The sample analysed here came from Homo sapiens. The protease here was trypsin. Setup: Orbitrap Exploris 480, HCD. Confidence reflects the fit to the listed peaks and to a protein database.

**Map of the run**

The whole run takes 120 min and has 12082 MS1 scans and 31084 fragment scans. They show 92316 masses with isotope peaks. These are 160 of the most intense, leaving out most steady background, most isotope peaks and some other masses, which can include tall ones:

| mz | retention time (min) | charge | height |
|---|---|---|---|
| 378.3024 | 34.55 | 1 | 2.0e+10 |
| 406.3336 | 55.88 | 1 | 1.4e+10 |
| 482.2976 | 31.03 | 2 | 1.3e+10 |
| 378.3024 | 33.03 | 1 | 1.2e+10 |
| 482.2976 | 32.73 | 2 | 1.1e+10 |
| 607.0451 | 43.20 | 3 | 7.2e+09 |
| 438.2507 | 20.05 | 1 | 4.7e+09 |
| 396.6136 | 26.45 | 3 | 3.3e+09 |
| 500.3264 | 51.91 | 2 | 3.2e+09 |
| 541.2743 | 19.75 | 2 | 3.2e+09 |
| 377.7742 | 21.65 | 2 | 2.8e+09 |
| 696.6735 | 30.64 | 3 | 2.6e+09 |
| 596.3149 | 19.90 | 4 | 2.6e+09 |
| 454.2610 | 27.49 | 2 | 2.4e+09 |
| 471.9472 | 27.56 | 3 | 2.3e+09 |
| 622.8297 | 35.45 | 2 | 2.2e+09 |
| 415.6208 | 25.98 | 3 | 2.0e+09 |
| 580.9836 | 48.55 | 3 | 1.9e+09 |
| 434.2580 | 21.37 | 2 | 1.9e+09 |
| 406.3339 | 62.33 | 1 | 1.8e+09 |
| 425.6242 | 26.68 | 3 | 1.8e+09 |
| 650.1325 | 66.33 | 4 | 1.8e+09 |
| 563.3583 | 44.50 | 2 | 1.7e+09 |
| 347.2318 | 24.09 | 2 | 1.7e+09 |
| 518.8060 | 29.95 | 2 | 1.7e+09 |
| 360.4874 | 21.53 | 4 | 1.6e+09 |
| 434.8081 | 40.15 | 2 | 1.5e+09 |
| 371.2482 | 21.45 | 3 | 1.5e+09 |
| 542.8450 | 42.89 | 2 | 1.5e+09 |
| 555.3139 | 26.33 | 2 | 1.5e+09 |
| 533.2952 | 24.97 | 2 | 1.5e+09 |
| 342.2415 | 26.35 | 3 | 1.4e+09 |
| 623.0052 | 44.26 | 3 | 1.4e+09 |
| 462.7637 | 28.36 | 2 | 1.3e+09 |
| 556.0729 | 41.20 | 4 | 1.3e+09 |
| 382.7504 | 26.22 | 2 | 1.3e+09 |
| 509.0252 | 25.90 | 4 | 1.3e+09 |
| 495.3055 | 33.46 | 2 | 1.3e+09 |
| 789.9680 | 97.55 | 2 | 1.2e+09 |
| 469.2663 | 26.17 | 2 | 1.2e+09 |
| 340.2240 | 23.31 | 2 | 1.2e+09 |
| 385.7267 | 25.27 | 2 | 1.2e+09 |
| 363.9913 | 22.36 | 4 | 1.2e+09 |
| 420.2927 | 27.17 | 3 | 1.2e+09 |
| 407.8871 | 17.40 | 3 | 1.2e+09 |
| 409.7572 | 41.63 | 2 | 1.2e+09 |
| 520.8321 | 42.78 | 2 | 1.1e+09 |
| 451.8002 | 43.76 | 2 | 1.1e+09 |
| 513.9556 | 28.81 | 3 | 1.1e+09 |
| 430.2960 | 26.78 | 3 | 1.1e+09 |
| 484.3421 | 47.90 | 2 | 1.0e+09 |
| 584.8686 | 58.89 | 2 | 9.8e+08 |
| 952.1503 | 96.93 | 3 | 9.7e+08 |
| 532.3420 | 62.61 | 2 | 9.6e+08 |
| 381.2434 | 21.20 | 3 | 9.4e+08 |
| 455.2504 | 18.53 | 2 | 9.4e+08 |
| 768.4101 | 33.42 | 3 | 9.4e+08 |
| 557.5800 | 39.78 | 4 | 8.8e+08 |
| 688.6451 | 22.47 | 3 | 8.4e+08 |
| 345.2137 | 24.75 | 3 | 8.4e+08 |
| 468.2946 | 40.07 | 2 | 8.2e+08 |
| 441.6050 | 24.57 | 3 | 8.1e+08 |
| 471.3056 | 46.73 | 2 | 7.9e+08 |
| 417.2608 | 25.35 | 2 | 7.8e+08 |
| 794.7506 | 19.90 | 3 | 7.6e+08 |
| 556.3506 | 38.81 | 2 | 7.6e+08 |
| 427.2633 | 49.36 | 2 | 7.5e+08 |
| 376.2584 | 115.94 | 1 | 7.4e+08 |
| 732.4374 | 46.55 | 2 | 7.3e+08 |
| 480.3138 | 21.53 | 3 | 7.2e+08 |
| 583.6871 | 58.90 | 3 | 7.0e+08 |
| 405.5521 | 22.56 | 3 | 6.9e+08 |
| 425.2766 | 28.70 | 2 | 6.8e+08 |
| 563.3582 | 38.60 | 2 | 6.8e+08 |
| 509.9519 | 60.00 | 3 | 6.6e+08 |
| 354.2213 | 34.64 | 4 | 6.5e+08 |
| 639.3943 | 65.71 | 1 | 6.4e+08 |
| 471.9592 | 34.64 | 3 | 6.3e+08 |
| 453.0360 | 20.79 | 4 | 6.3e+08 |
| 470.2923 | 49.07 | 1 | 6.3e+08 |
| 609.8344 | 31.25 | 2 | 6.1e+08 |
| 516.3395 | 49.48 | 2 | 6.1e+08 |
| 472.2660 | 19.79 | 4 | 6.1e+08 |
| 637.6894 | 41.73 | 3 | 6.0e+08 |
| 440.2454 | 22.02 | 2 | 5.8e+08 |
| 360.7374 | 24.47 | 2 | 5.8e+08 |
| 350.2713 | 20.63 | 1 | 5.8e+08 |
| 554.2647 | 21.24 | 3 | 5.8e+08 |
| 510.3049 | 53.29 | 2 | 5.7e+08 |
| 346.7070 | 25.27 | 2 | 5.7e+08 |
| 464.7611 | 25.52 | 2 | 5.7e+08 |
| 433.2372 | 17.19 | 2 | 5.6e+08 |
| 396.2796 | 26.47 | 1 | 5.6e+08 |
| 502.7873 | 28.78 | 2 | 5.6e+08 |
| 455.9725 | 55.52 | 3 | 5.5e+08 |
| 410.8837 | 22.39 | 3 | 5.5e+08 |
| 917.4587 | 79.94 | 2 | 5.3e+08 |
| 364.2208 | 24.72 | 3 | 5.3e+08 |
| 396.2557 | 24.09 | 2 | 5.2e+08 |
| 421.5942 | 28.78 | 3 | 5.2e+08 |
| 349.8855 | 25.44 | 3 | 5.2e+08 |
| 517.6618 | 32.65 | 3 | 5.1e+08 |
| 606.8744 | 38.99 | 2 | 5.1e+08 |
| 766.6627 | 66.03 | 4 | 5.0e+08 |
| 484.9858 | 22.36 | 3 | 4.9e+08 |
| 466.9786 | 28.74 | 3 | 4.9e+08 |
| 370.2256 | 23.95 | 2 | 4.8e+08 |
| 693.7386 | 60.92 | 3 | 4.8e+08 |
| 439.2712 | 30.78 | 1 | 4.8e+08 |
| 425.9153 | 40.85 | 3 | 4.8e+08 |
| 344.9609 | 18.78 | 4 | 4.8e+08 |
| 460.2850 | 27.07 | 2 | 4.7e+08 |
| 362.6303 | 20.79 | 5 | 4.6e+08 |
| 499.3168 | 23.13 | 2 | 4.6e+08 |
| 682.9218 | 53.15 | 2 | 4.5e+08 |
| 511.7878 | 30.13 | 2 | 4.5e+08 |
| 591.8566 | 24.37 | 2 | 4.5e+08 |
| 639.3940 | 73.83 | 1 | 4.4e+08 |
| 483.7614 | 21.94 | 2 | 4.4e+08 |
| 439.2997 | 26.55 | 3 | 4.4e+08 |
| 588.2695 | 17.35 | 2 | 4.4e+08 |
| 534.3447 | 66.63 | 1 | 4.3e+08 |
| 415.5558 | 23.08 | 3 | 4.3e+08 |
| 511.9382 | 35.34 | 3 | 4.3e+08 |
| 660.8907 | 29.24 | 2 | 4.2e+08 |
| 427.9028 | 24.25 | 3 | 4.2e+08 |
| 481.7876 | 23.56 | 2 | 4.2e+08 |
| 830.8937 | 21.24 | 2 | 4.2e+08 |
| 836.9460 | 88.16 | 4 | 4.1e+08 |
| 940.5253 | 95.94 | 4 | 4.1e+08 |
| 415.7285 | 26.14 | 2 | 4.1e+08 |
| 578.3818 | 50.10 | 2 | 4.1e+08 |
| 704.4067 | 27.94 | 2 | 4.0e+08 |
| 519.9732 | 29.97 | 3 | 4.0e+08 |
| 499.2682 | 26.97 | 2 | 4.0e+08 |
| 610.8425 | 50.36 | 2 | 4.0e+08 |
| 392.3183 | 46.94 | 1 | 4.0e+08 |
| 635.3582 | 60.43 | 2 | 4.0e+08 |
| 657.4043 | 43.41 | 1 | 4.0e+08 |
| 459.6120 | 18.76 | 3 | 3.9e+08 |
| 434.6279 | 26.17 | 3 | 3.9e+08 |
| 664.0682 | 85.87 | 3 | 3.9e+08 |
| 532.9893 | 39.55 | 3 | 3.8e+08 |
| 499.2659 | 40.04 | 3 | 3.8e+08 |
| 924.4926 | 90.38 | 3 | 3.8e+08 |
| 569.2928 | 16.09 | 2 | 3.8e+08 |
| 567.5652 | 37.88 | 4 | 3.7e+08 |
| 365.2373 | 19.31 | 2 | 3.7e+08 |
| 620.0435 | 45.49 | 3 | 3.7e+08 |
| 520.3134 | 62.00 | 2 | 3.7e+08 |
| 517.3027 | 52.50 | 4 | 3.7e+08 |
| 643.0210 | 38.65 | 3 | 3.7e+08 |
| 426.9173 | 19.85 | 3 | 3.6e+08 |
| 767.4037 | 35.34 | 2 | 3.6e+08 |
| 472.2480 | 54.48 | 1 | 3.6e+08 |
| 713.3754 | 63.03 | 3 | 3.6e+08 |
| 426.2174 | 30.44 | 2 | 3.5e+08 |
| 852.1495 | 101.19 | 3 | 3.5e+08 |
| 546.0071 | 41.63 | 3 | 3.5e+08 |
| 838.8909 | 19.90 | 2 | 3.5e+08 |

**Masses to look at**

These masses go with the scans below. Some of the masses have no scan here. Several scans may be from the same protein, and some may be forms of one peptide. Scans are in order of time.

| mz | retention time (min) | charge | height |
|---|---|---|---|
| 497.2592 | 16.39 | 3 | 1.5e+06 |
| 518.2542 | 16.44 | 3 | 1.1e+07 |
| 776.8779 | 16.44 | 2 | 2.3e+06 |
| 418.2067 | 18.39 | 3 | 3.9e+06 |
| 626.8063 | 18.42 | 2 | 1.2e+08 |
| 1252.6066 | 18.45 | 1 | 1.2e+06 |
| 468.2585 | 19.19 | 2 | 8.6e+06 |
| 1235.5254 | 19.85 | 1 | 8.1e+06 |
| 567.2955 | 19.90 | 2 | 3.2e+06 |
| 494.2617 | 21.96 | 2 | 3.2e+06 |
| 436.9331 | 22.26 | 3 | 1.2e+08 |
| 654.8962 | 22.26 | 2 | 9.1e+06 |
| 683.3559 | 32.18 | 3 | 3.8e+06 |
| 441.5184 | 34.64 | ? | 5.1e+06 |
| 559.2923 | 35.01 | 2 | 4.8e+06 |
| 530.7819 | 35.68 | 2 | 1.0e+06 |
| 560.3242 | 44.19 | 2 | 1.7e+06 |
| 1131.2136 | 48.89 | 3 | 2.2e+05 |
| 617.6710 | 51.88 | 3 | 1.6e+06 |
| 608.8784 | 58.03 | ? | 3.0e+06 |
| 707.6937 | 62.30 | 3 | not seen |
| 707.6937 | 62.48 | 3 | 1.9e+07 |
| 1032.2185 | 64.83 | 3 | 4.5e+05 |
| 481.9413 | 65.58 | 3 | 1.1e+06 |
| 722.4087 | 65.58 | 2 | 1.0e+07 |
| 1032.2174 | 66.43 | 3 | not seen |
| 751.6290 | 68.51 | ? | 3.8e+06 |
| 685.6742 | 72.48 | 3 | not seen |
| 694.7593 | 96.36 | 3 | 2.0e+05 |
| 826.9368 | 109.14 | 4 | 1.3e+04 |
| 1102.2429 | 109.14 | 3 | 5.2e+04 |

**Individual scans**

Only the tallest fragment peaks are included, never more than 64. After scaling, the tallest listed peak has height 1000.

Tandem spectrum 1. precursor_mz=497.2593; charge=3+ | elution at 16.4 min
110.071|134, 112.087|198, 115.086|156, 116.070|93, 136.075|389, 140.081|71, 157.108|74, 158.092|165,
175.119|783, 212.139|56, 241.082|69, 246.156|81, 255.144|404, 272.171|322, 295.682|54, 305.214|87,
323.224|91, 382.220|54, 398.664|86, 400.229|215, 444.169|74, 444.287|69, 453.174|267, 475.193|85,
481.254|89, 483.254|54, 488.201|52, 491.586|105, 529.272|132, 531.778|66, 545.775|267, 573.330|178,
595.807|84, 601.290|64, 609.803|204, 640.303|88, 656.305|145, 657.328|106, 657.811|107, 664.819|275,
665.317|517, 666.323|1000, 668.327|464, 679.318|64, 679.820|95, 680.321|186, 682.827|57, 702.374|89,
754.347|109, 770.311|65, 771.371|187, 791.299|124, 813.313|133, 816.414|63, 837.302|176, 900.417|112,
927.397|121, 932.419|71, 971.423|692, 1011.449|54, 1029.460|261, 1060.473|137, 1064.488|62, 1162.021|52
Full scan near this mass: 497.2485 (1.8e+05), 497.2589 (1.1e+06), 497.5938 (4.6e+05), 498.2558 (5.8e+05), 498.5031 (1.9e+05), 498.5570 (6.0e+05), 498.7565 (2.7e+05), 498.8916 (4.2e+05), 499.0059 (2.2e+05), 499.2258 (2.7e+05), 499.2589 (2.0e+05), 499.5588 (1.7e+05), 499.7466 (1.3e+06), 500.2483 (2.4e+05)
Assignment: [+304.2071]-REENQEQPR
Posterior probability: 0.99
Close rivals: -
Source protein: SPARC-like protein 1 (SPARCL1, Q14515)
Ions assigned:
- 112.087: immonium R-NH3
- 157.108: y1-H2O+
- 158.092: y1-NH3+
- 175.119: y1+
- 255.144: y2-NH3+
- 272.171: y2+
- 295.682: b2++
- 305.214: tag ion
- 382.220: y3-H2O+
- 400.229: y3+
- 481.254: b5++
- 491.586: parent-NH3+++
- 529.272: y4+
- 545.775: b6++
- 573.330: b2-NH3+
- 601.290: b7-NH3++
- 609.803: b7++
- 640.303: y5-NH3+
- 657.328: y5+
- 702.374: b3-NH3+
- 754.347: y6-NH3+
- 771.371: y6+
- 816.414: b4-NH3+
- 900.417: y7+
- 1011.449: y8-H2O+
- 1029.460: y8+

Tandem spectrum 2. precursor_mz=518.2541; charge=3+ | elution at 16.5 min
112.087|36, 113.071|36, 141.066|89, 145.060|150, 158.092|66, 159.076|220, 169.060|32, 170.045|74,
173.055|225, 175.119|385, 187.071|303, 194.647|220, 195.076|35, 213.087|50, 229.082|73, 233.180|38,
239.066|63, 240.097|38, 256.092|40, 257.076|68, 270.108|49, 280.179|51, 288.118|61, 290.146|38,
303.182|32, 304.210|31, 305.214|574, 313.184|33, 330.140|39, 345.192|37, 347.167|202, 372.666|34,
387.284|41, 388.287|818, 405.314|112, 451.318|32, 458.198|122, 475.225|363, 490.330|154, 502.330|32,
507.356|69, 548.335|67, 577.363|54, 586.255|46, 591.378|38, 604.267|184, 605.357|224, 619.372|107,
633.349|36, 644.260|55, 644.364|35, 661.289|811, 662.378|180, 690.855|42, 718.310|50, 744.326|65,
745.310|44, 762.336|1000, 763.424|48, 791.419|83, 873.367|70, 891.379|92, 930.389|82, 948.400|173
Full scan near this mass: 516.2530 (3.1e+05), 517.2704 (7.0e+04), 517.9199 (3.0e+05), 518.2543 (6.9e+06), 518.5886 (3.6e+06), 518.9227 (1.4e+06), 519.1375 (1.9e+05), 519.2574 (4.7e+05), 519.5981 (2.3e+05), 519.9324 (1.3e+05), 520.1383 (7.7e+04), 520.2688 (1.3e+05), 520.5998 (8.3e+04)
Assignment: GDK[+304.2071]GETGEQGDR
Posterior probability: 0.99
Close rivals: -
Source protein: Collagen alpha-1(I) chain (COL1A1, P02452)
Ions assigned:
- 112.087: immonium R-NH3
- 141.066: internal TG-H2O
- 145.060: a2+
- 158.092: y1-NH3+
- 159.076: internal TG
- 169.060: internal GE-H2O
- 173.055: b2+
- 175.119: y1+
- 187.071: internal GE
- 270.108: internal GET-H2O
- 288.118: internal GET
- 290.146: y2+
- 303.182: b3++
- 305.214: tag ion
- 330.140: y3-NH3+
- 347.167: y3+
- 372.666: y7-H2O++
- 458.198: y4-NH3+
- 475.225: y4+
- 490.330: internal K[+304.2071]G
- 548.335: internal DK[+304.2071]
- 577.363: a3+
- 586.255: y5-H2O+
- 604.267: y5+
- 605.357: b3+
- 619.372: internal K[+304.2071]GE
- 644.260: y6-NH3+
- 644.364: b4-H2O+
- 661.289: y6+
- 662.378: b4+
- 690.855: y10++
- 744.326: y7-H2O+
- 745.310: y7-NH3+
- 762.336: y7+
- 763.424: a5+
- 791.419: b5+
- 873.367: y8-H2O+
- 891.379: y8+
- 930.389: y9-H2O+
- 948.400: y9+

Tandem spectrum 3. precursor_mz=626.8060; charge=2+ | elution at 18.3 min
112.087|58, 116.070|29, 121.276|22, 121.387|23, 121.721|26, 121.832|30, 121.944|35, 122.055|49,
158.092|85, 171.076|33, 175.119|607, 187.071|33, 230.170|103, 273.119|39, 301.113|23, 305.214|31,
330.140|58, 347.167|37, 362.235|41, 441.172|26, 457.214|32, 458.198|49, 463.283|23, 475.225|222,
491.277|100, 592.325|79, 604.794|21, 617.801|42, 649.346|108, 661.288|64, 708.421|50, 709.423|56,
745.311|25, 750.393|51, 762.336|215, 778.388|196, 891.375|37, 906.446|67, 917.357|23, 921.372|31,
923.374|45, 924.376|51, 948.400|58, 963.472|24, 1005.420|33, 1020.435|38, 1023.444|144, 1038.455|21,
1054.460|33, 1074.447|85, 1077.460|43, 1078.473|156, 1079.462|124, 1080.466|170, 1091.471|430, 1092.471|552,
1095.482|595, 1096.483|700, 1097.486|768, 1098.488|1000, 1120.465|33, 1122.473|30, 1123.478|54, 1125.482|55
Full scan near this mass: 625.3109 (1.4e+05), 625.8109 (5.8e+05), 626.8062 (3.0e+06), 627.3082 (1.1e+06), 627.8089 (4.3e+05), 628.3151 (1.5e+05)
Compared with scan 2, this peptide measures about 300.14 Da lighter. The peaks in common include scan 2's y1+, y3+, y4+, y6+, y7+ and y8+. Moved by the same mass: scan 2's b4+ to 362.235 (b1+ here), b5+ to 491.277 (b2+ here).
Assignment: [+304.2071]-GETGEQGDR
Posterior probability: 0.99
Close rivals: -
Source protein: Collagen alpha-1(I) chain (COL1A1, P02452)
Ions assigned:
- 112.087: immonium R-NH3
- 158.092: y1-NH3+
- 175.119: y1+
- 273.119: y2-NH3+
- 301.113: internal QGD
- 305.214: tag ion
- 330.140: y3-NH3+
- 347.167: y3+
- 362.235: b1+
- 457.214: y4-H2O+
- 458.198: y4-NH3+
- 463.283: a2+
- 475.225: y4+
- 491.277: b2+
- 592.325: b3+
- 617.801: parent-H2O++
- 649.346: b4+
- 661.288: y6+
- 745.311: y7-NH3+
- 750.393: a5+
- 762.336: y7+
- 778.388: b5+
- 891.375: y8+
- 906.446: b6+
- 963.472: b7+

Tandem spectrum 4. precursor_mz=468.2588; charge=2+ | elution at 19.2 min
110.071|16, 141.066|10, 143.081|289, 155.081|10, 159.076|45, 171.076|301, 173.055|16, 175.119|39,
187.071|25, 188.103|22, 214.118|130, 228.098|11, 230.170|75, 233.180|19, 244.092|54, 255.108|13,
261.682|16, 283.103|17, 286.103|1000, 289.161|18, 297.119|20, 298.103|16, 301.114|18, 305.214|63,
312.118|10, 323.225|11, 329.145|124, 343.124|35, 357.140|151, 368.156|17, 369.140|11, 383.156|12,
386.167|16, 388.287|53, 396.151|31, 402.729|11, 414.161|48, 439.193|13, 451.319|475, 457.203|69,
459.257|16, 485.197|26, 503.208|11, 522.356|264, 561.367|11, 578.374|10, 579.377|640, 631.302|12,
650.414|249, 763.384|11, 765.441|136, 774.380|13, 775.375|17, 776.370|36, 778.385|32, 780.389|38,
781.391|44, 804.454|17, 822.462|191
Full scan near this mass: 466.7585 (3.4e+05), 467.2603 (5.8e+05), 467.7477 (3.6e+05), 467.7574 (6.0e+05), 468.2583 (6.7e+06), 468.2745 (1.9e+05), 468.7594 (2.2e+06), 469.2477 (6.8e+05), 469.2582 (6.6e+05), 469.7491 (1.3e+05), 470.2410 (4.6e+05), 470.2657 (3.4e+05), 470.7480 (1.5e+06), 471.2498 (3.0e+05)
Assignment: DGSPGAK[+304.2071]
Posterior probability: 0.80
Close rivals: -
Source protein: Collagen alpha-1(I) chain (COL1A1, P02452), if the peptide is right
Ions assigned:
- 173.055: b2+
- 305.214: tag ion
- 329.145: a4+
- 357.140: b4+
- 386.167: a5+
- 396.151: b5-H2O+
- 414.161: b5+
- 451.319: y1+
- 457.203: a6+
- 459.257: parent-H2O++
- 485.197: b6+
- 522.356: y2+
- 561.367: y3-H2O+
- 579.377: y3+

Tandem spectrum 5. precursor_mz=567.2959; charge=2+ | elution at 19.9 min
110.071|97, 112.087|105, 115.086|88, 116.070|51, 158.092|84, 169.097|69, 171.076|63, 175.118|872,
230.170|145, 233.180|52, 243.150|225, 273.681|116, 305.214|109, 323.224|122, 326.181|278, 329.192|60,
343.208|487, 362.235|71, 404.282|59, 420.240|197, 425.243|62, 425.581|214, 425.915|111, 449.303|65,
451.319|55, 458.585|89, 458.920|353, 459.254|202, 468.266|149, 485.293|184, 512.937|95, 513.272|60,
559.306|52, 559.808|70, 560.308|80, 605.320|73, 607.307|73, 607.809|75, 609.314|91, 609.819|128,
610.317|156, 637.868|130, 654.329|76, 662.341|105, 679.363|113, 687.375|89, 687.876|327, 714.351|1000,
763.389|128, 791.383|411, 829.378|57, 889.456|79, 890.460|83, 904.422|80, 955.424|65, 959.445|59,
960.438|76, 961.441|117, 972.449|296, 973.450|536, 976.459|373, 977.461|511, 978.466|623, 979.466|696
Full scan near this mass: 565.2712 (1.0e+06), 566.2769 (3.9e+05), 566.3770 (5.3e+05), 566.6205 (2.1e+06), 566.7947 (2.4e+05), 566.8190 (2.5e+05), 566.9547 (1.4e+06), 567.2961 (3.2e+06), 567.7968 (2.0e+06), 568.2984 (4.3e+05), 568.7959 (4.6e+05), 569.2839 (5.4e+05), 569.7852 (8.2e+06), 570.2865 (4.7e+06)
Assignment: [+304.2071]-N[+0.9840]GQGEPAR
Posterior probability: 0.98
Close rivals: -
Source protein: Peptidyl-prolyl cis-trans isomerase NIMA-interacting 1 (PIN1, Q13526)
Ions assigned:
- 112.087: immonium R-NH3
- 158.092: y1-NH3+
- 175.118: y1+
- 305.214: tag ion
- 326.181: y3-NH3+
- 343.208: y3+
- 420.240: b1+
- 459.254: b2-H2O+
- 605.320: b3+
- 662.341: b4+
- 714.351: y7+
- 763.389: a5+
- 791.383: b5+

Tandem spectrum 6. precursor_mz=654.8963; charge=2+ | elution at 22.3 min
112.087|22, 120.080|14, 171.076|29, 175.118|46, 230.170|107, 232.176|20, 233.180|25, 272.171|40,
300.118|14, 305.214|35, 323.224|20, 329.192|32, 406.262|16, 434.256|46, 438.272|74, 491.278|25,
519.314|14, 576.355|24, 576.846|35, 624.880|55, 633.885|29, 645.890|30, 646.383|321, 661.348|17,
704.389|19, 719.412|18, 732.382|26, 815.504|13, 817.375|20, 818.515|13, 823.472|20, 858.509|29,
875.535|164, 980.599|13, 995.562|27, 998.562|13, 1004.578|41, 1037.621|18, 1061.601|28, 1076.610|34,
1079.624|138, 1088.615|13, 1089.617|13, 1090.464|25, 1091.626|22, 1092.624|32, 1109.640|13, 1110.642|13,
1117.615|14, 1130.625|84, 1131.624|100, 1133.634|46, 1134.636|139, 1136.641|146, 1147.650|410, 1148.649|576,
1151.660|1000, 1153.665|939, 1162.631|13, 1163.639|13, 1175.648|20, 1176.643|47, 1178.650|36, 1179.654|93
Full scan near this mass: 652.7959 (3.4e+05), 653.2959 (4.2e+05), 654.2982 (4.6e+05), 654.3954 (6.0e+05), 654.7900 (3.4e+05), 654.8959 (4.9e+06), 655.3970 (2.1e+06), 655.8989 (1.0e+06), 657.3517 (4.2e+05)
Assignment: [+304.2071]-EGGK[+304.2071]GPR
Posterior probability: 0.95
Close rivals: -
Source protein: Collagen alpha-1(I) chain (COL1A1, P02452) (or a close relative)
Ions assigned:
- 112.087: immonium R-NH3
- 175.118: y1+
- 272.171: y2+
- 305.214: tag ion
- 329.192: y3+
- 406.262: a1+
- 434.256: b1+
- 438.272: y6++
- 491.278: b2+
- 519.314: b5++
- 645.890: parent-H2O++
- 646.383: parent-NH3++
- 818.515: y5+
- 858.509: y6-NH3+
- 875.535: y6+
- 980.599: b4+
- 1037.621: b5+

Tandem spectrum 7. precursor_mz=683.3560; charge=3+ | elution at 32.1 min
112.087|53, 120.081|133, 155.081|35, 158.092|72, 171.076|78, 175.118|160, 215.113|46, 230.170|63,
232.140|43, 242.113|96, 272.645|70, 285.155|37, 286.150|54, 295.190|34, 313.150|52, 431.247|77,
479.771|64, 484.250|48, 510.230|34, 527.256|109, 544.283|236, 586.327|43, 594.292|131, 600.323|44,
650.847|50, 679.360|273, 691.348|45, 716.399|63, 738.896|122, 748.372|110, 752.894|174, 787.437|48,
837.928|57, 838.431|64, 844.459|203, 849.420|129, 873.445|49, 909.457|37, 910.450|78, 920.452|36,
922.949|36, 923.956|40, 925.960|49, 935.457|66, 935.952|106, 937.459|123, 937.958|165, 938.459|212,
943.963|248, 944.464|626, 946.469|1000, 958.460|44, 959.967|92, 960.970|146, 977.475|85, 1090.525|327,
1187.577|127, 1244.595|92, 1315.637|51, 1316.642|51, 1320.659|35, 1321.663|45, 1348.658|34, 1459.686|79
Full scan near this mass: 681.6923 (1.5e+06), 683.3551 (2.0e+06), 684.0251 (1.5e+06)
Assignment: [+304.2071]-GARGSAGPP[+15.9949]GATGFP[+15.9949]GAAGR
Posterior probability: 0.75
Close rivals: -
Source protein: Collagen alpha-1(I) chain (COL1A1, P02452), if the peptide is right
Ions assigned:
- 112.087: immonium R-NH3
- 120.081: immonium F
- 155.081: internal GP
- 158.092: y1-NH3+
- 171.076: internal P[+15.9949]G
- 175.118: y1+
- 215.113: y2-NH3+
- 232.140: y2+
- 242.113: internal P[+15.9949]GA
- 272.645: y6++
- 286.150: y3-NH3+
- 295.190: b3++
- 313.150: internal SAGP
- 431.247: b7++
- 479.771: b8++
- 527.256: y6-NH3+
- 544.283: y6+
- 594.292: y13++
- 600.323: b11++
- 650.847: b12++
- 679.360: b13++
- 691.348: y7+
- 716.399: b5-NH3+
- 748.372: y8+
- 752.894: b14++
- 787.437: b6-NH3+
- 837.928: b16++
- 838.431: b16++ iso1
- 844.459: b7-NH3+
- 849.420: y9+
- 873.445: b17++
- 920.452: y10+
- 977.475: y11+
- 1090.525: y12+
- 1187.577: y13+
- 1244.595: y14+
- 1315.637: y15+
- 1316.642: y15+ iso1
- 1459.686: y17+

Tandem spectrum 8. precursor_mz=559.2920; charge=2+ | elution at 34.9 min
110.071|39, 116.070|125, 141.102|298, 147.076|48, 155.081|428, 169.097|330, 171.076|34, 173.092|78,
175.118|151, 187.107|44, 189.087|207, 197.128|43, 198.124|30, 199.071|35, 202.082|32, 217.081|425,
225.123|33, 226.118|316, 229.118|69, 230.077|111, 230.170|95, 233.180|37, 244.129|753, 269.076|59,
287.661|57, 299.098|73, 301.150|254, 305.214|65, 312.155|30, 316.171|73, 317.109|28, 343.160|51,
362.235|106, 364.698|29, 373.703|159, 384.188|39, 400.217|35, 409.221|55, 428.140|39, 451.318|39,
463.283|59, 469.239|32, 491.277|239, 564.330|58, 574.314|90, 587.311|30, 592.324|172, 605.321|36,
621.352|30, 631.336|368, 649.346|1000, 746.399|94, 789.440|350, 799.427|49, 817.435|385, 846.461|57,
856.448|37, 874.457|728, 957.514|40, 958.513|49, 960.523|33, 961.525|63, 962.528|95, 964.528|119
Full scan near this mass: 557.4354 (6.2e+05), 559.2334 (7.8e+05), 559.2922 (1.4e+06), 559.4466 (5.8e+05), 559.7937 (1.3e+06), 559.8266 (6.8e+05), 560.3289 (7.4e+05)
Assignment: [+304.2071]-GETGPAGPAG
Posterior probability: 0.99
Close rivals: -
Source protein: Collagen alpha-1(I) chain (COL1A1, P02452) (or a close relative)
Ions assigned:
- 141.102: internal PA-CO
- 147.076: y2+
- 155.081: internal GP
- 169.097: internal PA
- 226.118: y3-H2O+
- 244.129: y3+
- 301.150: y4+
- 305.214: tag ion
- 362.235: b1+
- 463.283: a2+
- 469.239: y6+
- 491.277: b2+
- 564.330: a3+
- 574.314: b3-H2O+
- 592.324: b3+
- 621.352: a4+
- 631.336: b4-H2O+
- 649.346: b4+
- 746.399: b5+
- 789.440: a6+
- 799.427: b6-H2O+
- 817.435: b6+
- 846.461: a7+
- 856.448: b7-H2O+
- 874.457: b7+

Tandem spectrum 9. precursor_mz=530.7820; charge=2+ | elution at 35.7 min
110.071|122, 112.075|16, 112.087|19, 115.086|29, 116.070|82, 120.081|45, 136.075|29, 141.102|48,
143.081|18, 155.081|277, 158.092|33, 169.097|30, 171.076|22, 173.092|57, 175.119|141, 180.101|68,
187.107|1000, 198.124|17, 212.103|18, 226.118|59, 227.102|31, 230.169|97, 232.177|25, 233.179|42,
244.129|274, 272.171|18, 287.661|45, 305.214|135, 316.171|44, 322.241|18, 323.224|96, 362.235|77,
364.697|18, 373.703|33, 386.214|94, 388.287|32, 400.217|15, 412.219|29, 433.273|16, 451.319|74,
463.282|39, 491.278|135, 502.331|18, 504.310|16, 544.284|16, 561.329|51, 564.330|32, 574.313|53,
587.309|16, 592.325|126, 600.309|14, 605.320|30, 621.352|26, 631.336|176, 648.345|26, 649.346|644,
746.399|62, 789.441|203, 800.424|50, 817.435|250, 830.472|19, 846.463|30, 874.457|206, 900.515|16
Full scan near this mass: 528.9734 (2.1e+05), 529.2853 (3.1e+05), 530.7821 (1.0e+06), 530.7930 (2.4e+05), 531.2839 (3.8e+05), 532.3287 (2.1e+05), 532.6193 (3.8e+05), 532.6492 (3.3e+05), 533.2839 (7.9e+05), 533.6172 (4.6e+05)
Compared with scan 8, this peptide measures about 57.02 Da lighter. The peaks in common include scan 8's b1+, b2+, b3+, b4+, b5+, b6+ and b7+. Shifted by that mass: scan 8's y3+ to 187.107 (y2+ here), y4+ to 244.129 (y3+ here), y6+ to 412.219 (y5+ here).
Assignment: [+304.2071]-GETGPAGPA
Posterior probability: 0.99
Close rivals: -
Source protein: Collagen alpha-1(I) chain (COL1A1, P02452) (or a close relative)
Ions assigned:
- 155.081: internal GP
- 169.097: y2-H2O+
- 187.107: y2+
- 226.118: y3-H2O+
- 244.129: y3+
- 305.214: tag ion
- 362.235: b1+
- 412.219: y5+
- 463.282: a2+
- 491.278: b2+
- 564.330: a3+
- 574.313: b3-H2O+
- 592.325: b3+
- 621.352: a4+
- 631.336: b4-H2O+
- 649.346: b4+
- 746.399: b5+
- 789.441: a6+
- 817.435: b6+
- 846.463: a7+
- 874.457: b7+

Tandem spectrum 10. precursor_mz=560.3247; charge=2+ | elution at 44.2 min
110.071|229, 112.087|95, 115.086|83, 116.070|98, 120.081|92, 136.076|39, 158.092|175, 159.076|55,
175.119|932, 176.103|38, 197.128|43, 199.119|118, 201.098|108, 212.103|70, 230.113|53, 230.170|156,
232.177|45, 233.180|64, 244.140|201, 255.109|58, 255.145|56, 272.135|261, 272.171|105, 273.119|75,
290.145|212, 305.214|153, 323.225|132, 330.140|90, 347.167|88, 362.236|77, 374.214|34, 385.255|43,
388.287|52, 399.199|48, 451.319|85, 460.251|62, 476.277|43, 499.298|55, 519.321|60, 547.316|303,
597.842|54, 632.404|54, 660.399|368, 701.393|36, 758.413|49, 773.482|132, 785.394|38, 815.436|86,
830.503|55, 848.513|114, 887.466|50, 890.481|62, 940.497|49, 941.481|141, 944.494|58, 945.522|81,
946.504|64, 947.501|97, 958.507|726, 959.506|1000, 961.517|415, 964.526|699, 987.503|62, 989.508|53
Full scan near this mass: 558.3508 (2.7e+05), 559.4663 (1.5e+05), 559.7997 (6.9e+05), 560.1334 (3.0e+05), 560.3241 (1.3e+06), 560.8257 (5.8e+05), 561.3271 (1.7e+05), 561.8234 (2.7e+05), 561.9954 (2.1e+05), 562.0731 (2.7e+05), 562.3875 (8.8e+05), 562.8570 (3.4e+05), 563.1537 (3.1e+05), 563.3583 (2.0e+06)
Assignment: [+304.2071]-GGGALLGDR
Posterior probability: 0.99
Close rivals: -
Source protein: Complement C1r subcomponent (C1R, P00736) (or a close relative)
Ions assigned:
- 112.087: immonium R-NH3
- 158.092: y1-NH3+
- 175.119: y1+
- 272.135: y2-H2O+
- 273.119: y2-NH3+
- 290.145: y2+
- 305.214: tag ion
- 330.140: y3-NH3+
- 347.167: y3+
- 362.236: b1+
- 460.251: y4+
- 476.277: b3+
- 519.321: a4+
- 547.316: b4+
- 632.404: a5+
- 660.399: b5+
- 701.393: y7+
- 758.413: y8+
- 773.482: b6+
- 830.503: b7+
- 945.522: b8+

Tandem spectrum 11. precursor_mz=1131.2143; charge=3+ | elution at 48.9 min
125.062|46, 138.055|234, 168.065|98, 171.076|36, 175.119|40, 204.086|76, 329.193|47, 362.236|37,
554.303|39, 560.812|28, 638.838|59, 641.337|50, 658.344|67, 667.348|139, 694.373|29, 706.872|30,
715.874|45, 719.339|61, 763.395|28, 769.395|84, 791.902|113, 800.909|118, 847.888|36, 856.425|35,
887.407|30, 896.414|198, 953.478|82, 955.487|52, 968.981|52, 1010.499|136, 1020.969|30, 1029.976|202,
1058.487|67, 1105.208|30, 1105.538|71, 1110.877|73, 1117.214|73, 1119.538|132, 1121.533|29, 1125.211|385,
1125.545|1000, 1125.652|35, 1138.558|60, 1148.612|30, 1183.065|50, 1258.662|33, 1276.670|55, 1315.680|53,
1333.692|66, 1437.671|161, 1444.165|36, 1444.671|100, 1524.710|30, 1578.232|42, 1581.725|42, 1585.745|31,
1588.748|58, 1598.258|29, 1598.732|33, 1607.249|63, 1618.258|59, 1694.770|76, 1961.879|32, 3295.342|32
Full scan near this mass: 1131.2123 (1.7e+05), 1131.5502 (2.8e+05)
Assignment: [+304.2071]-GH[+15.9949]RGFSGLQGP[+15.9949]P[+15.9949]GPP[+15.9949]GSP[+15.9949]GEQGPSGASGPAGPR
Posterior probability: 0.40
Close rivals: -
Source protein: Collagen alpha-1(I) chain (COL1A1, P02452), if the peptide is right
Ions assigned:
- 171.076: internal GP[+15.9949]
- 175.119: y1+
- 329.193: y3+
- 362.236: b1+
- 554.303: y6+
- 641.337: y7+
- 706.872: b11-H2O++
- 715.874: b11++
- 719.339: y16++
- 763.395: b12-H2O++
- 769.395: y9+
- 791.902: b13-H2O++
- 800.909: b13++
- 847.888: y19++
- 856.425: y10+
- 887.407: y20-H2O++
- 896.414: y20++
- 953.478: y11+
- 968.981: b17-H2O++
- 1010.499: y12+
- 1121.533: y13-NH3+
- 1125.211: parent-H2O+++
- 1125.545: parent-NH3+++
- 1138.558: y13+
- 1183.065: b21-NH3++
- 1437.671: y16+
- 1524.710: y17+
- 1581.725: y18+
- 1694.770: y19+
- 1961.879: y22+

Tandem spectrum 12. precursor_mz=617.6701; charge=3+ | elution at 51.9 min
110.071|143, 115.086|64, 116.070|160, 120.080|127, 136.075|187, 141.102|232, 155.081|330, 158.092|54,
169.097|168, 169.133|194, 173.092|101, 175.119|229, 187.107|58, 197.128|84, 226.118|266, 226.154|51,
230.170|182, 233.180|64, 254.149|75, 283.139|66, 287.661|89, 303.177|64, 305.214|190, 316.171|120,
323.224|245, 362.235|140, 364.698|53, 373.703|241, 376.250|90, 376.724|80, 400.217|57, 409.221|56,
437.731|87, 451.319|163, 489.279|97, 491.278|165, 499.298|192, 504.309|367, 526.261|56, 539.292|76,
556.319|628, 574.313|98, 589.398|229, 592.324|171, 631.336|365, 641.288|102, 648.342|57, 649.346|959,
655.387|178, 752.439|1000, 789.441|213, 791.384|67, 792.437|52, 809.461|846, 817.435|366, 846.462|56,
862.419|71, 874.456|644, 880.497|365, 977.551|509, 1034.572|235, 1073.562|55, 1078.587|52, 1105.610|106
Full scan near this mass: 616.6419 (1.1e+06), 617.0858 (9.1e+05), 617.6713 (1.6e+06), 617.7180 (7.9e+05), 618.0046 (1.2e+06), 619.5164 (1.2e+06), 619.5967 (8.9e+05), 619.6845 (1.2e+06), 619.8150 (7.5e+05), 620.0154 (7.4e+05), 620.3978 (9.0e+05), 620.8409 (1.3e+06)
Against scan 8, the neutral mass is about 733.42 Da heavier. The peaks in common include that scan's b1+, b2+, b3+, b4+, b6+ and b7+. Moved by the same mass: scan 8's y2+ to 880.497 (y10+ here), y3+ to 977.551 (y11+ here), y4+ to 1034.572 (y12+ here).
Assignment: [+304.2071]-GETGPAGPAGPVGPVGAR
Posterior probability: 0.99
Close rivals: -
Source protein: Collagen alpha-1(I) chain (COL1A1, P02452)
Ions assigned:
- 141.102: internal PA-CO
- 155.081: internal GP
- 158.092: y1-NH3+
- 169.097: internal PA
- 169.133: internal PV-CO
- 175.119: y1+
- 197.128: internal PV
- 226.118: internal GPA
- 254.149: internal GPV
- 283.139: internal GPAG
- 303.177: y3+
- 305.214: tag ion
- 362.235: b1+
- 376.724: y8++
- 489.279: y11++
- 491.278: b2+
- 499.298: y5+
- 539.292: y6-NH3+
- 556.319: y6+
- 574.313: b3-H2O+
- 592.324: b3+
- 631.336: b4-H2O+
- 649.346: b4+
- 655.387: y7+
- 752.439: y8+
- 789.441: a6+
- 792.437: y9-NH3+
- 809.461: y9+
- 817.435: b6+
- 846.462: a7+
- 874.456: b7+
- 880.497: y10+
- 977.551: y11+
- 1034.572: y12+
- 1105.610: y13+

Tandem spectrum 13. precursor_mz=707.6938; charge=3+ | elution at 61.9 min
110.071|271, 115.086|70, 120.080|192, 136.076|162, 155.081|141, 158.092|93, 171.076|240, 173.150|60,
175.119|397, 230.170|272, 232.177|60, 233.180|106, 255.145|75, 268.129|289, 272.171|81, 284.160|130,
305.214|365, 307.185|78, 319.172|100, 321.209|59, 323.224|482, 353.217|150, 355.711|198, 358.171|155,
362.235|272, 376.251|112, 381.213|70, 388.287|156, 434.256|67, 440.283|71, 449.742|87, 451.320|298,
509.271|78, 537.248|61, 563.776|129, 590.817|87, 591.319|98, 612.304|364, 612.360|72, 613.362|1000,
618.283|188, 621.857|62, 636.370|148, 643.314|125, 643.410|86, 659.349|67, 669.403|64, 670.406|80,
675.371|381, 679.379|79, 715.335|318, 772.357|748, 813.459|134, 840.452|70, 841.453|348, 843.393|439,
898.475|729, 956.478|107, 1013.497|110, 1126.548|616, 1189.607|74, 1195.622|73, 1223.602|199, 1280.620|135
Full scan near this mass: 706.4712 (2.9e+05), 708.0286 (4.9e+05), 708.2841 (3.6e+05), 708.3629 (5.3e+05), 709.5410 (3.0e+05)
Assignment: [+304.2071]-GPPGPMGPP[+15.9949]GLAGPP[+15.9949]GESGR
Posterior probability: 0.75
Close rivals: -
Source protein: Collagen alpha-1(I) chain (COL1A1, P02452), if the peptide is right
Ions assigned:
- 155.081: internal PG
- 158.092: y1-NH3+
- 171.076: internal P[+15.9949]G
- 175.119: y1+
- 268.129: internal GPP[+15.9949]
- 284.160: internal P[+15.9949]GL
- 305.214: tag ion
- 319.172: y3+
- 358.171: y7++
- 362.235: b1+
- 381.213: internal PP[+15.9949]GL
- 509.271: internal PP[+15.9949]GLAG
- 537.248: internal PPGPMG
- 563.776: y12++
- 612.304: y13++
- 613.362: b4+
- 618.283: y6+
- 715.335: y7+
- 772.357: y8+
- 813.459: a6+
- 841.453: b6+
- 843.393: y9+
- 898.475: b7+
- 956.478: y10+
- 1013.497: y11+
- 1126.548: y12+
- 1223.602: y13+
- 1280.620: y14+

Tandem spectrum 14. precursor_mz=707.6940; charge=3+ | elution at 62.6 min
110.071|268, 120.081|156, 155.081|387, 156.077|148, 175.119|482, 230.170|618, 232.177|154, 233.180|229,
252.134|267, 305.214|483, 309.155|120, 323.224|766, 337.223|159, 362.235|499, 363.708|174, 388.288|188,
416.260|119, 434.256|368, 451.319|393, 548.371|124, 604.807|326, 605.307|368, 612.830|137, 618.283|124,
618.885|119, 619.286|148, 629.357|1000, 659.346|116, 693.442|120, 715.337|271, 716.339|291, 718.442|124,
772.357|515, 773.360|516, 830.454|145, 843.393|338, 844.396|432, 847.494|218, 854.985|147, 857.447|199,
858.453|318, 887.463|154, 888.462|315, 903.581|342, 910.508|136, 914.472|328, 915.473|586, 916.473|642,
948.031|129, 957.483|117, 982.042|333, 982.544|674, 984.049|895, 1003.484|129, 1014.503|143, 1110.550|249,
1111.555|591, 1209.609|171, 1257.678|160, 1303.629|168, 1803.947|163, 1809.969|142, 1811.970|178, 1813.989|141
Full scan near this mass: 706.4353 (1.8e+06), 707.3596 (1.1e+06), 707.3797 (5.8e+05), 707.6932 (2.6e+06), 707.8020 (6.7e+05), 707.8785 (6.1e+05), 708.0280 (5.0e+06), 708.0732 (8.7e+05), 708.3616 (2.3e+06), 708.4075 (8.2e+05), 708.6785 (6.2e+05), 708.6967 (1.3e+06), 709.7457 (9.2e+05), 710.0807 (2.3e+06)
Assignment: [+304.2071]-GPP[+15.9949]GPMGPPGLAGPP[+15.9949]GESGR
Posterior probability: 0.70
Close rivals: -
Source protein: Collagen alpha-1(I) chain (COL1A1, P02452), if the peptide is right
Ions assigned:
- 175.119: y1+
- 252.134: internal GPP
- 305.214: tag ion
- 309.155: internal GPPG
- 362.235: b1+
- 618.283: y6+
- 629.357: b4+
- 715.337: y7+
- 772.357: y8+
- 773.360: y8+ iso1
- 843.393: y9+
- 857.447: b6+
- 914.472: b7+
- 1110.550: y12+

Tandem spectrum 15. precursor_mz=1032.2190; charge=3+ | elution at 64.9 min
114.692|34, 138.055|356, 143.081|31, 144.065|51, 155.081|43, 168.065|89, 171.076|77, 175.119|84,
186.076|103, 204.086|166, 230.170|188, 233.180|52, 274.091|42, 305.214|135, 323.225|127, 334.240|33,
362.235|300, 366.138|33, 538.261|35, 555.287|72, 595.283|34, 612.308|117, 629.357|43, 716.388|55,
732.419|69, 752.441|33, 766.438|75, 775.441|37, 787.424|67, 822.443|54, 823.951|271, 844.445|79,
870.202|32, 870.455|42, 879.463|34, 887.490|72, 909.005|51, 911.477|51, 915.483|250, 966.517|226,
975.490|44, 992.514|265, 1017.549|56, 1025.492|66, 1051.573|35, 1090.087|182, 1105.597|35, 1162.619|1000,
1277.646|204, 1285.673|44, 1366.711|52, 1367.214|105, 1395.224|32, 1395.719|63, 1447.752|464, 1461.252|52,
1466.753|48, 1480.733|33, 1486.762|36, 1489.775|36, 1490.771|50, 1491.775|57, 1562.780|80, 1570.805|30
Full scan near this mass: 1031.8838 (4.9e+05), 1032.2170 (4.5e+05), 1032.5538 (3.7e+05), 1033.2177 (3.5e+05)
Assignment: no reliable match

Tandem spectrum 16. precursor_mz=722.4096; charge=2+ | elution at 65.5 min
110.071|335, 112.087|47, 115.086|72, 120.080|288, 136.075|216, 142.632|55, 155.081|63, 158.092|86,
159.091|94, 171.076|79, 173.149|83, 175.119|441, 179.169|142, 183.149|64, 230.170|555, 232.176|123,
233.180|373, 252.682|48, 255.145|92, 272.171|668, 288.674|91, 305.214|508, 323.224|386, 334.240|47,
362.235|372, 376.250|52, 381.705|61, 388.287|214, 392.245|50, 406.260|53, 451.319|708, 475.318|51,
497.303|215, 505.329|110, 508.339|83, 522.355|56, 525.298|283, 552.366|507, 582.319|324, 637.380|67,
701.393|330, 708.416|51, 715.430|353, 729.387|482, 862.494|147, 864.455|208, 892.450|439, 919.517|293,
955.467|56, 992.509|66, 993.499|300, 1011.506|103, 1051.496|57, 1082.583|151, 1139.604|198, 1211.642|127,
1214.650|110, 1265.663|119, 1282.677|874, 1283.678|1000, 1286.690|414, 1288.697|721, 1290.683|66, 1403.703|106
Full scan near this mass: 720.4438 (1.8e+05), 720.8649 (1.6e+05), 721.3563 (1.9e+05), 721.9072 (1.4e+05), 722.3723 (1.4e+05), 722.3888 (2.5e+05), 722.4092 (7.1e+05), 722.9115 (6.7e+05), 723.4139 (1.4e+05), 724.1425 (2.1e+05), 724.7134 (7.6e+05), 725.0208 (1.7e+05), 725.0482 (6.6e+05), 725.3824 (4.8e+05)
Assignment: [+304.2071]-GYGFYTK[+304.2071]
Posterior probability: 0.99
Close rivals: -
Source protein: Complement C1r subcomponent (C1R, P00736)
Ions assigned:
- 120.080: immonium F
- 136.075: immonium Y
- 305.214: tag ion
- 334.240: a1+
- 362.235: b1+
- 451.319: y1+
- 497.303: a2+
- 525.298: b2+
- 552.366: y2+
- 582.319: b3+
- 701.393: a4+
- 715.430: y3+
- 729.387: b4+
- 862.494: y4+
- 864.455: a5+
- 892.450: b5+
- 919.517: y5+
- 993.499: b6+
- 1082.583: y6+

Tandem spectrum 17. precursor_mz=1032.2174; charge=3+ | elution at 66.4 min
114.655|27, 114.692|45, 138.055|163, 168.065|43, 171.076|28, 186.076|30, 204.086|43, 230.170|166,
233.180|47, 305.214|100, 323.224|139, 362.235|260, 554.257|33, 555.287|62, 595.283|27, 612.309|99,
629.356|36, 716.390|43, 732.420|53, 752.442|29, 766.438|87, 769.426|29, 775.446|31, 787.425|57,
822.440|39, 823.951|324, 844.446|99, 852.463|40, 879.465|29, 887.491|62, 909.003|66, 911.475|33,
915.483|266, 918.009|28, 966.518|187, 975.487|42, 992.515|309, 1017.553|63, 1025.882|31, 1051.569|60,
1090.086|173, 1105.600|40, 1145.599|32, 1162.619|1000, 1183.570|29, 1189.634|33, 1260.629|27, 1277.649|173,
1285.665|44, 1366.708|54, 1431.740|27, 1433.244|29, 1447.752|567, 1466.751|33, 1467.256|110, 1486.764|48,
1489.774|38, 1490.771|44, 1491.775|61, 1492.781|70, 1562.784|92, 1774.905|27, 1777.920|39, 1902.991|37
Assignment: unknown

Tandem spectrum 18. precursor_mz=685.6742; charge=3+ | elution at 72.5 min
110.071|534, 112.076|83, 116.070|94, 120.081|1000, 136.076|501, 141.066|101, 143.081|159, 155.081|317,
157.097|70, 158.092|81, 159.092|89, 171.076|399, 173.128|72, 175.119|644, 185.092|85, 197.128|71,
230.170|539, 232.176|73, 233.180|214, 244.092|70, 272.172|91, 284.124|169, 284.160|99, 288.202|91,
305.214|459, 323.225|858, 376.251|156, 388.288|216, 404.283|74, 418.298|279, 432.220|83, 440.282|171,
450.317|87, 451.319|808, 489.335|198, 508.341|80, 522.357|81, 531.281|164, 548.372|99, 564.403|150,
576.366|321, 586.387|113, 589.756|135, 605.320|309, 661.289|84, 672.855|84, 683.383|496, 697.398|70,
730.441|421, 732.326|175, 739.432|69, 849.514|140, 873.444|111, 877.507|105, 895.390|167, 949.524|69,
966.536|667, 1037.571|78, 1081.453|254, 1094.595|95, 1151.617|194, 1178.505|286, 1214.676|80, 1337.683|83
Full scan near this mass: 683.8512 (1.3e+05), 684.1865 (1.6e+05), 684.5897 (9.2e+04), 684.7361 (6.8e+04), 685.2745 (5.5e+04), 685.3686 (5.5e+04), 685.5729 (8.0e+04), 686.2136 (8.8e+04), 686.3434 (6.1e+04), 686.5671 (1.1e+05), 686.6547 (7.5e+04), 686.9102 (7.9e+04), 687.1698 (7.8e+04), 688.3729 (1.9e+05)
Assignment: [+304.2071]-LASPGFPGEYANDQER
Posterior probability: 0.99
Close rivals: -
Source protein: Mannan-binding lectin serine protease 2 (MASP2, O00187)
Ions assigned:
- 120.081: immonium F
- 136.076: immonium Y
- 158.092: y1-NH3+
- 175.119: y1+
- 284.124: internal PGE
- 305.214: tag ion
- 418.298: b1+
- 432.220: y3+
- 489.335: b2+
- 548.372: a3+
- 576.366: b3+
- 589.756: y10++
- 661.289: y5+
- 730.441: b5+
- 732.326: y6+
- 849.514: a6+
- 877.507: b6+
- 895.390: y7+
- 1081.453: y9+
- 1178.505: y10+

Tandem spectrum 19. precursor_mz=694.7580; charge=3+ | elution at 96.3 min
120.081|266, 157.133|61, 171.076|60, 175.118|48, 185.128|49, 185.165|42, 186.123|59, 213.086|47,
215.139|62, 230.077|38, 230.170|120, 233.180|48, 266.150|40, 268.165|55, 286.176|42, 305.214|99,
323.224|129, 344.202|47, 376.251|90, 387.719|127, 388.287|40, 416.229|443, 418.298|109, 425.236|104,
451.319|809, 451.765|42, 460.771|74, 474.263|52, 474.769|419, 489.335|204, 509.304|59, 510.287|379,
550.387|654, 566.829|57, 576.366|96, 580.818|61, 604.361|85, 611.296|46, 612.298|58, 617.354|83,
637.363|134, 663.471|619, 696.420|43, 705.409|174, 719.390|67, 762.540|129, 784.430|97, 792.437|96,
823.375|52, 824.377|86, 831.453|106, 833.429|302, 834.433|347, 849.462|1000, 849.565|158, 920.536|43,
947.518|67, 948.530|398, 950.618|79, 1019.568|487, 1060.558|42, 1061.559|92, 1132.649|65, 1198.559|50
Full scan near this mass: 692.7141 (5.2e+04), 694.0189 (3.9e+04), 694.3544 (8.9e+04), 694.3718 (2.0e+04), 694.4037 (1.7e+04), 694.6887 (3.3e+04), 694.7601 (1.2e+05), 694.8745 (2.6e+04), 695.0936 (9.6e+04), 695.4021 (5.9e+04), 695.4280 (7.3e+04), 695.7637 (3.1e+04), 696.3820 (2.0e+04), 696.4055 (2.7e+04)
Assignment: [+304.2071]-AISESGVALTSVLVK[+304.2071]
Posterior probability: 0.99
Close rivals: -
Source protein: Liver carboxylesterase 1 (CES1, P23141) (or a close relative)
Ions assigned:
- 157.133: internal AL-CO
- 185.128: internal AL
- 215.139: internal LT
- 268.165: internal ALT-H2O
- 286.176: internal ALT
- 305.214: tag ion
- 376.251: b1+
- 451.319: y1+
- 489.335: b2+
- 550.387: y2+
- 576.366: b3+
- 663.471: y3+
- 705.409: b4+
- 762.540: y4+
- 792.437: b5+
- 831.453: b6-H2O+
- 849.462: b6+
- 849.565: y5+
- 920.536: a7+
- 948.530: b7+
- 950.618: y6+
- 1019.568: b8+
- 1132.649: b9+

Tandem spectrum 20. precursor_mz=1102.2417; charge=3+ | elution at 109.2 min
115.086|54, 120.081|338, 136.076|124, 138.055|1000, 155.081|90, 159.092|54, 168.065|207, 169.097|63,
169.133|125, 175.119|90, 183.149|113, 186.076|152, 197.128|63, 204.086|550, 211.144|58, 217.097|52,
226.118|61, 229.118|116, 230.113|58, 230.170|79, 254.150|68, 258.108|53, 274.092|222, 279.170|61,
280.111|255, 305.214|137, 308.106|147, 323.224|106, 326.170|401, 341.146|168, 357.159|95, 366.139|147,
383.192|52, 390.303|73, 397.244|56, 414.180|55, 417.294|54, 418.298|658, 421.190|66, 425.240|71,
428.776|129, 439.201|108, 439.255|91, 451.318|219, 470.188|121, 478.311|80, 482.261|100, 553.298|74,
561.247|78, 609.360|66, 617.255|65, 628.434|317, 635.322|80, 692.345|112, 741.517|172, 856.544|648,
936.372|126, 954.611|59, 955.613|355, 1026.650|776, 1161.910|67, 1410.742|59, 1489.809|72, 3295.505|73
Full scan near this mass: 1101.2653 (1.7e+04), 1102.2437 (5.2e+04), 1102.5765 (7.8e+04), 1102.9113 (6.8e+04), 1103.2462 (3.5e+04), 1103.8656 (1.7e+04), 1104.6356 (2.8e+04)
Assignment: [+304.2071]-LPIIDVAPLDVGAPDQEFGFDVGPVC[+57.0215]FL
Posterior probability: 0.90
Close rivals: -
Source protein: Collagen alpha-1(I) chain (COL1A1, P02452)
Ions assigned:
- 120.081: immonium F
- 226.118: internal GAP
- 254.150: internal VGP
- 279.170: y2+
- 305.214: tag ion
- 326.170: internal PLD
- 341.146: internal PDQ
- 357.159: internal PVC[+57.0215]
- 383.192: internal DVAP
- 390.303: a1+
- 414.180: internal GPVC[+57.0215]
- 418.298: b1+
- 421.190: y3-H2O+
- 425.240: internal PLDV
- 439.201: y3+
- 439.255: internal PIID
- 470.188: internal PDQE
- 482.261: internal PLDVG
- 553.298: internal PLDVGA
- 609.360: internal PIIDVA
- 617.255: internal PDQEF
- 628.434: b3+
- 635.322: y5+
- 692.345: y6+
- 741.517: b4+
- 856.544: b5+
- 955.613: b6+
- 1026.650: b7+

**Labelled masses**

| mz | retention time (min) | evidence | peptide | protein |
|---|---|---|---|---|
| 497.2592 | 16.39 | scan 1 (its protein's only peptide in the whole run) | [+304.2071]-REENQEQPR | SPARCL1 (rests on one peptide) |
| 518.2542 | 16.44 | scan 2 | GDK[+304.2071]GETGEQGDR | COL1A1 |
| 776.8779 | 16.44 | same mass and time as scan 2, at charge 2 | GDK[+304.2071]GETGEQGDR | COL1A1 |
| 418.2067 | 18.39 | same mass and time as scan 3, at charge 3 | [+304.2071]-GETGEQGDR | COL1A1 |
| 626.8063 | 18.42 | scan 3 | [+304.2071]-GETGEQGDR | COL1A1 |
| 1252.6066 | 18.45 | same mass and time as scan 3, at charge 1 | [+304.2071]-GETGEQGDR | COL1A1 |
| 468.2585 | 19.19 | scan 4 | DGSPGAK[+304.2071] (uncertain) | COL1A1, if the peptide is right |
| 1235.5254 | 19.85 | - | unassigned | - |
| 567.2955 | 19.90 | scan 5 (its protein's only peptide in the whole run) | [+304.2071]-N[+0.9840]GQGEPAR | PIN1 (rests on one peptide) |
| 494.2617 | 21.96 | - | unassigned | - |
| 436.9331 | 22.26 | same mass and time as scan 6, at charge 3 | [+304.2071]-EGGK[+304.2071]GPR | COL1A1 (or a close relative) |
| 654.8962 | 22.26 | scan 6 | [+304.2071]-EGGK[+304.2071]GPR | COL1A1 (or a close relative) |
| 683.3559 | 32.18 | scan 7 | [+304.2071]-GARGSAGPP[+15.9949]GATGFP[+15.9949]GAAGR (uncertain) | COL1A1, if the peptide is right |
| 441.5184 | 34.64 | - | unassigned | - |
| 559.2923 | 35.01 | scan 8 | [+304.2071]-GETGPAGPAG | COL1A1 (or a close relative) |
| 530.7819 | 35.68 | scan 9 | [+304.2071]-GETGPAGPA | COL1A1 (or a close relative) |
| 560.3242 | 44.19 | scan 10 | [+304.2071]-GGGALLGDR | C1R (or a close relative) |
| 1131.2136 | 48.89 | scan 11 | [+304.2071]-GH[+15.9949]RGFSGLQGP[+15.9949]P[+15.9949]GPP[+15.9949]GSP[+15.9949]GEQGPSGASGPAGPR (only a guess) | COL1A1, if the peptide is right |
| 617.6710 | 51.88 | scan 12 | [+304.2071]-GETGPAGPAGPVGPVGAR | COL1A1 |
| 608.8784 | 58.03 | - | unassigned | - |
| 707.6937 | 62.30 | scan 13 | [+304.2071]-GPPGPMGPP[+15.9949]GLAGPP[+15.9949]GESGR (uncertain) | COL1A1, if the peptide is right |
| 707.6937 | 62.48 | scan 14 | [+304.2071]-GPP[+15.9949]GPMGPPGLAGPP[+15.9949]GESGR (uncertain) | COL1A1, if the peptide is right |
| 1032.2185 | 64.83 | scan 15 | unassigned | - |
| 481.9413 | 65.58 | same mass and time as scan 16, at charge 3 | [+304.2071]-GYGFYTK[+304.2071] | C1R |
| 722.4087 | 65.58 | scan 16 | [+304.2071]-GYGFYTK[+304.2071] | C1R |
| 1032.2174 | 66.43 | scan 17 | unassigned | - |
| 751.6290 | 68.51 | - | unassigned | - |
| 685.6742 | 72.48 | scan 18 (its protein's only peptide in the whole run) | [+304.2071]-LASPGFPGEYANDQER | MASP2 (rests on one peptide) |
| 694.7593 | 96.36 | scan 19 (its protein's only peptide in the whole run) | [+304.2071]-AISESGVALTSVLVK[+304.2071] | CES1 (or a close relative) (rests on one peptide) |
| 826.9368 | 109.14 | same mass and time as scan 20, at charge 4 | [+304.2071]-LPIIDVAPLDVGAPDQEFGFDVGPVC[+57.0215]FL | COL1A1 |
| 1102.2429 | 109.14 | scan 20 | [+304.2071]-LPIIDVAPLDVGAPDQEFGFDVGPVC[+57.0215]FL | COL1A1 |

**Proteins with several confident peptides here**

- Scans 2, 3, 6, 8, 9, 12 and 20: 7 peptides of Collagen alpha-1(I) chain (COL1A1, P02452). These scans cover residues 904-910, 1067-1084, 1094-1105 and 1437-1464 of its 1464 residues. 3 of the peptides could also come from a close relative. Scans 4, 7, 11, 13 and 14 may belong here too.
- Scans 10 and 16: 2 peptides of Complement C1r subcomponent (C1R, P00736). These scans cover residues 487-495 and 683-689 of its 705 residues. 1 of the peptides could also come from a close relative.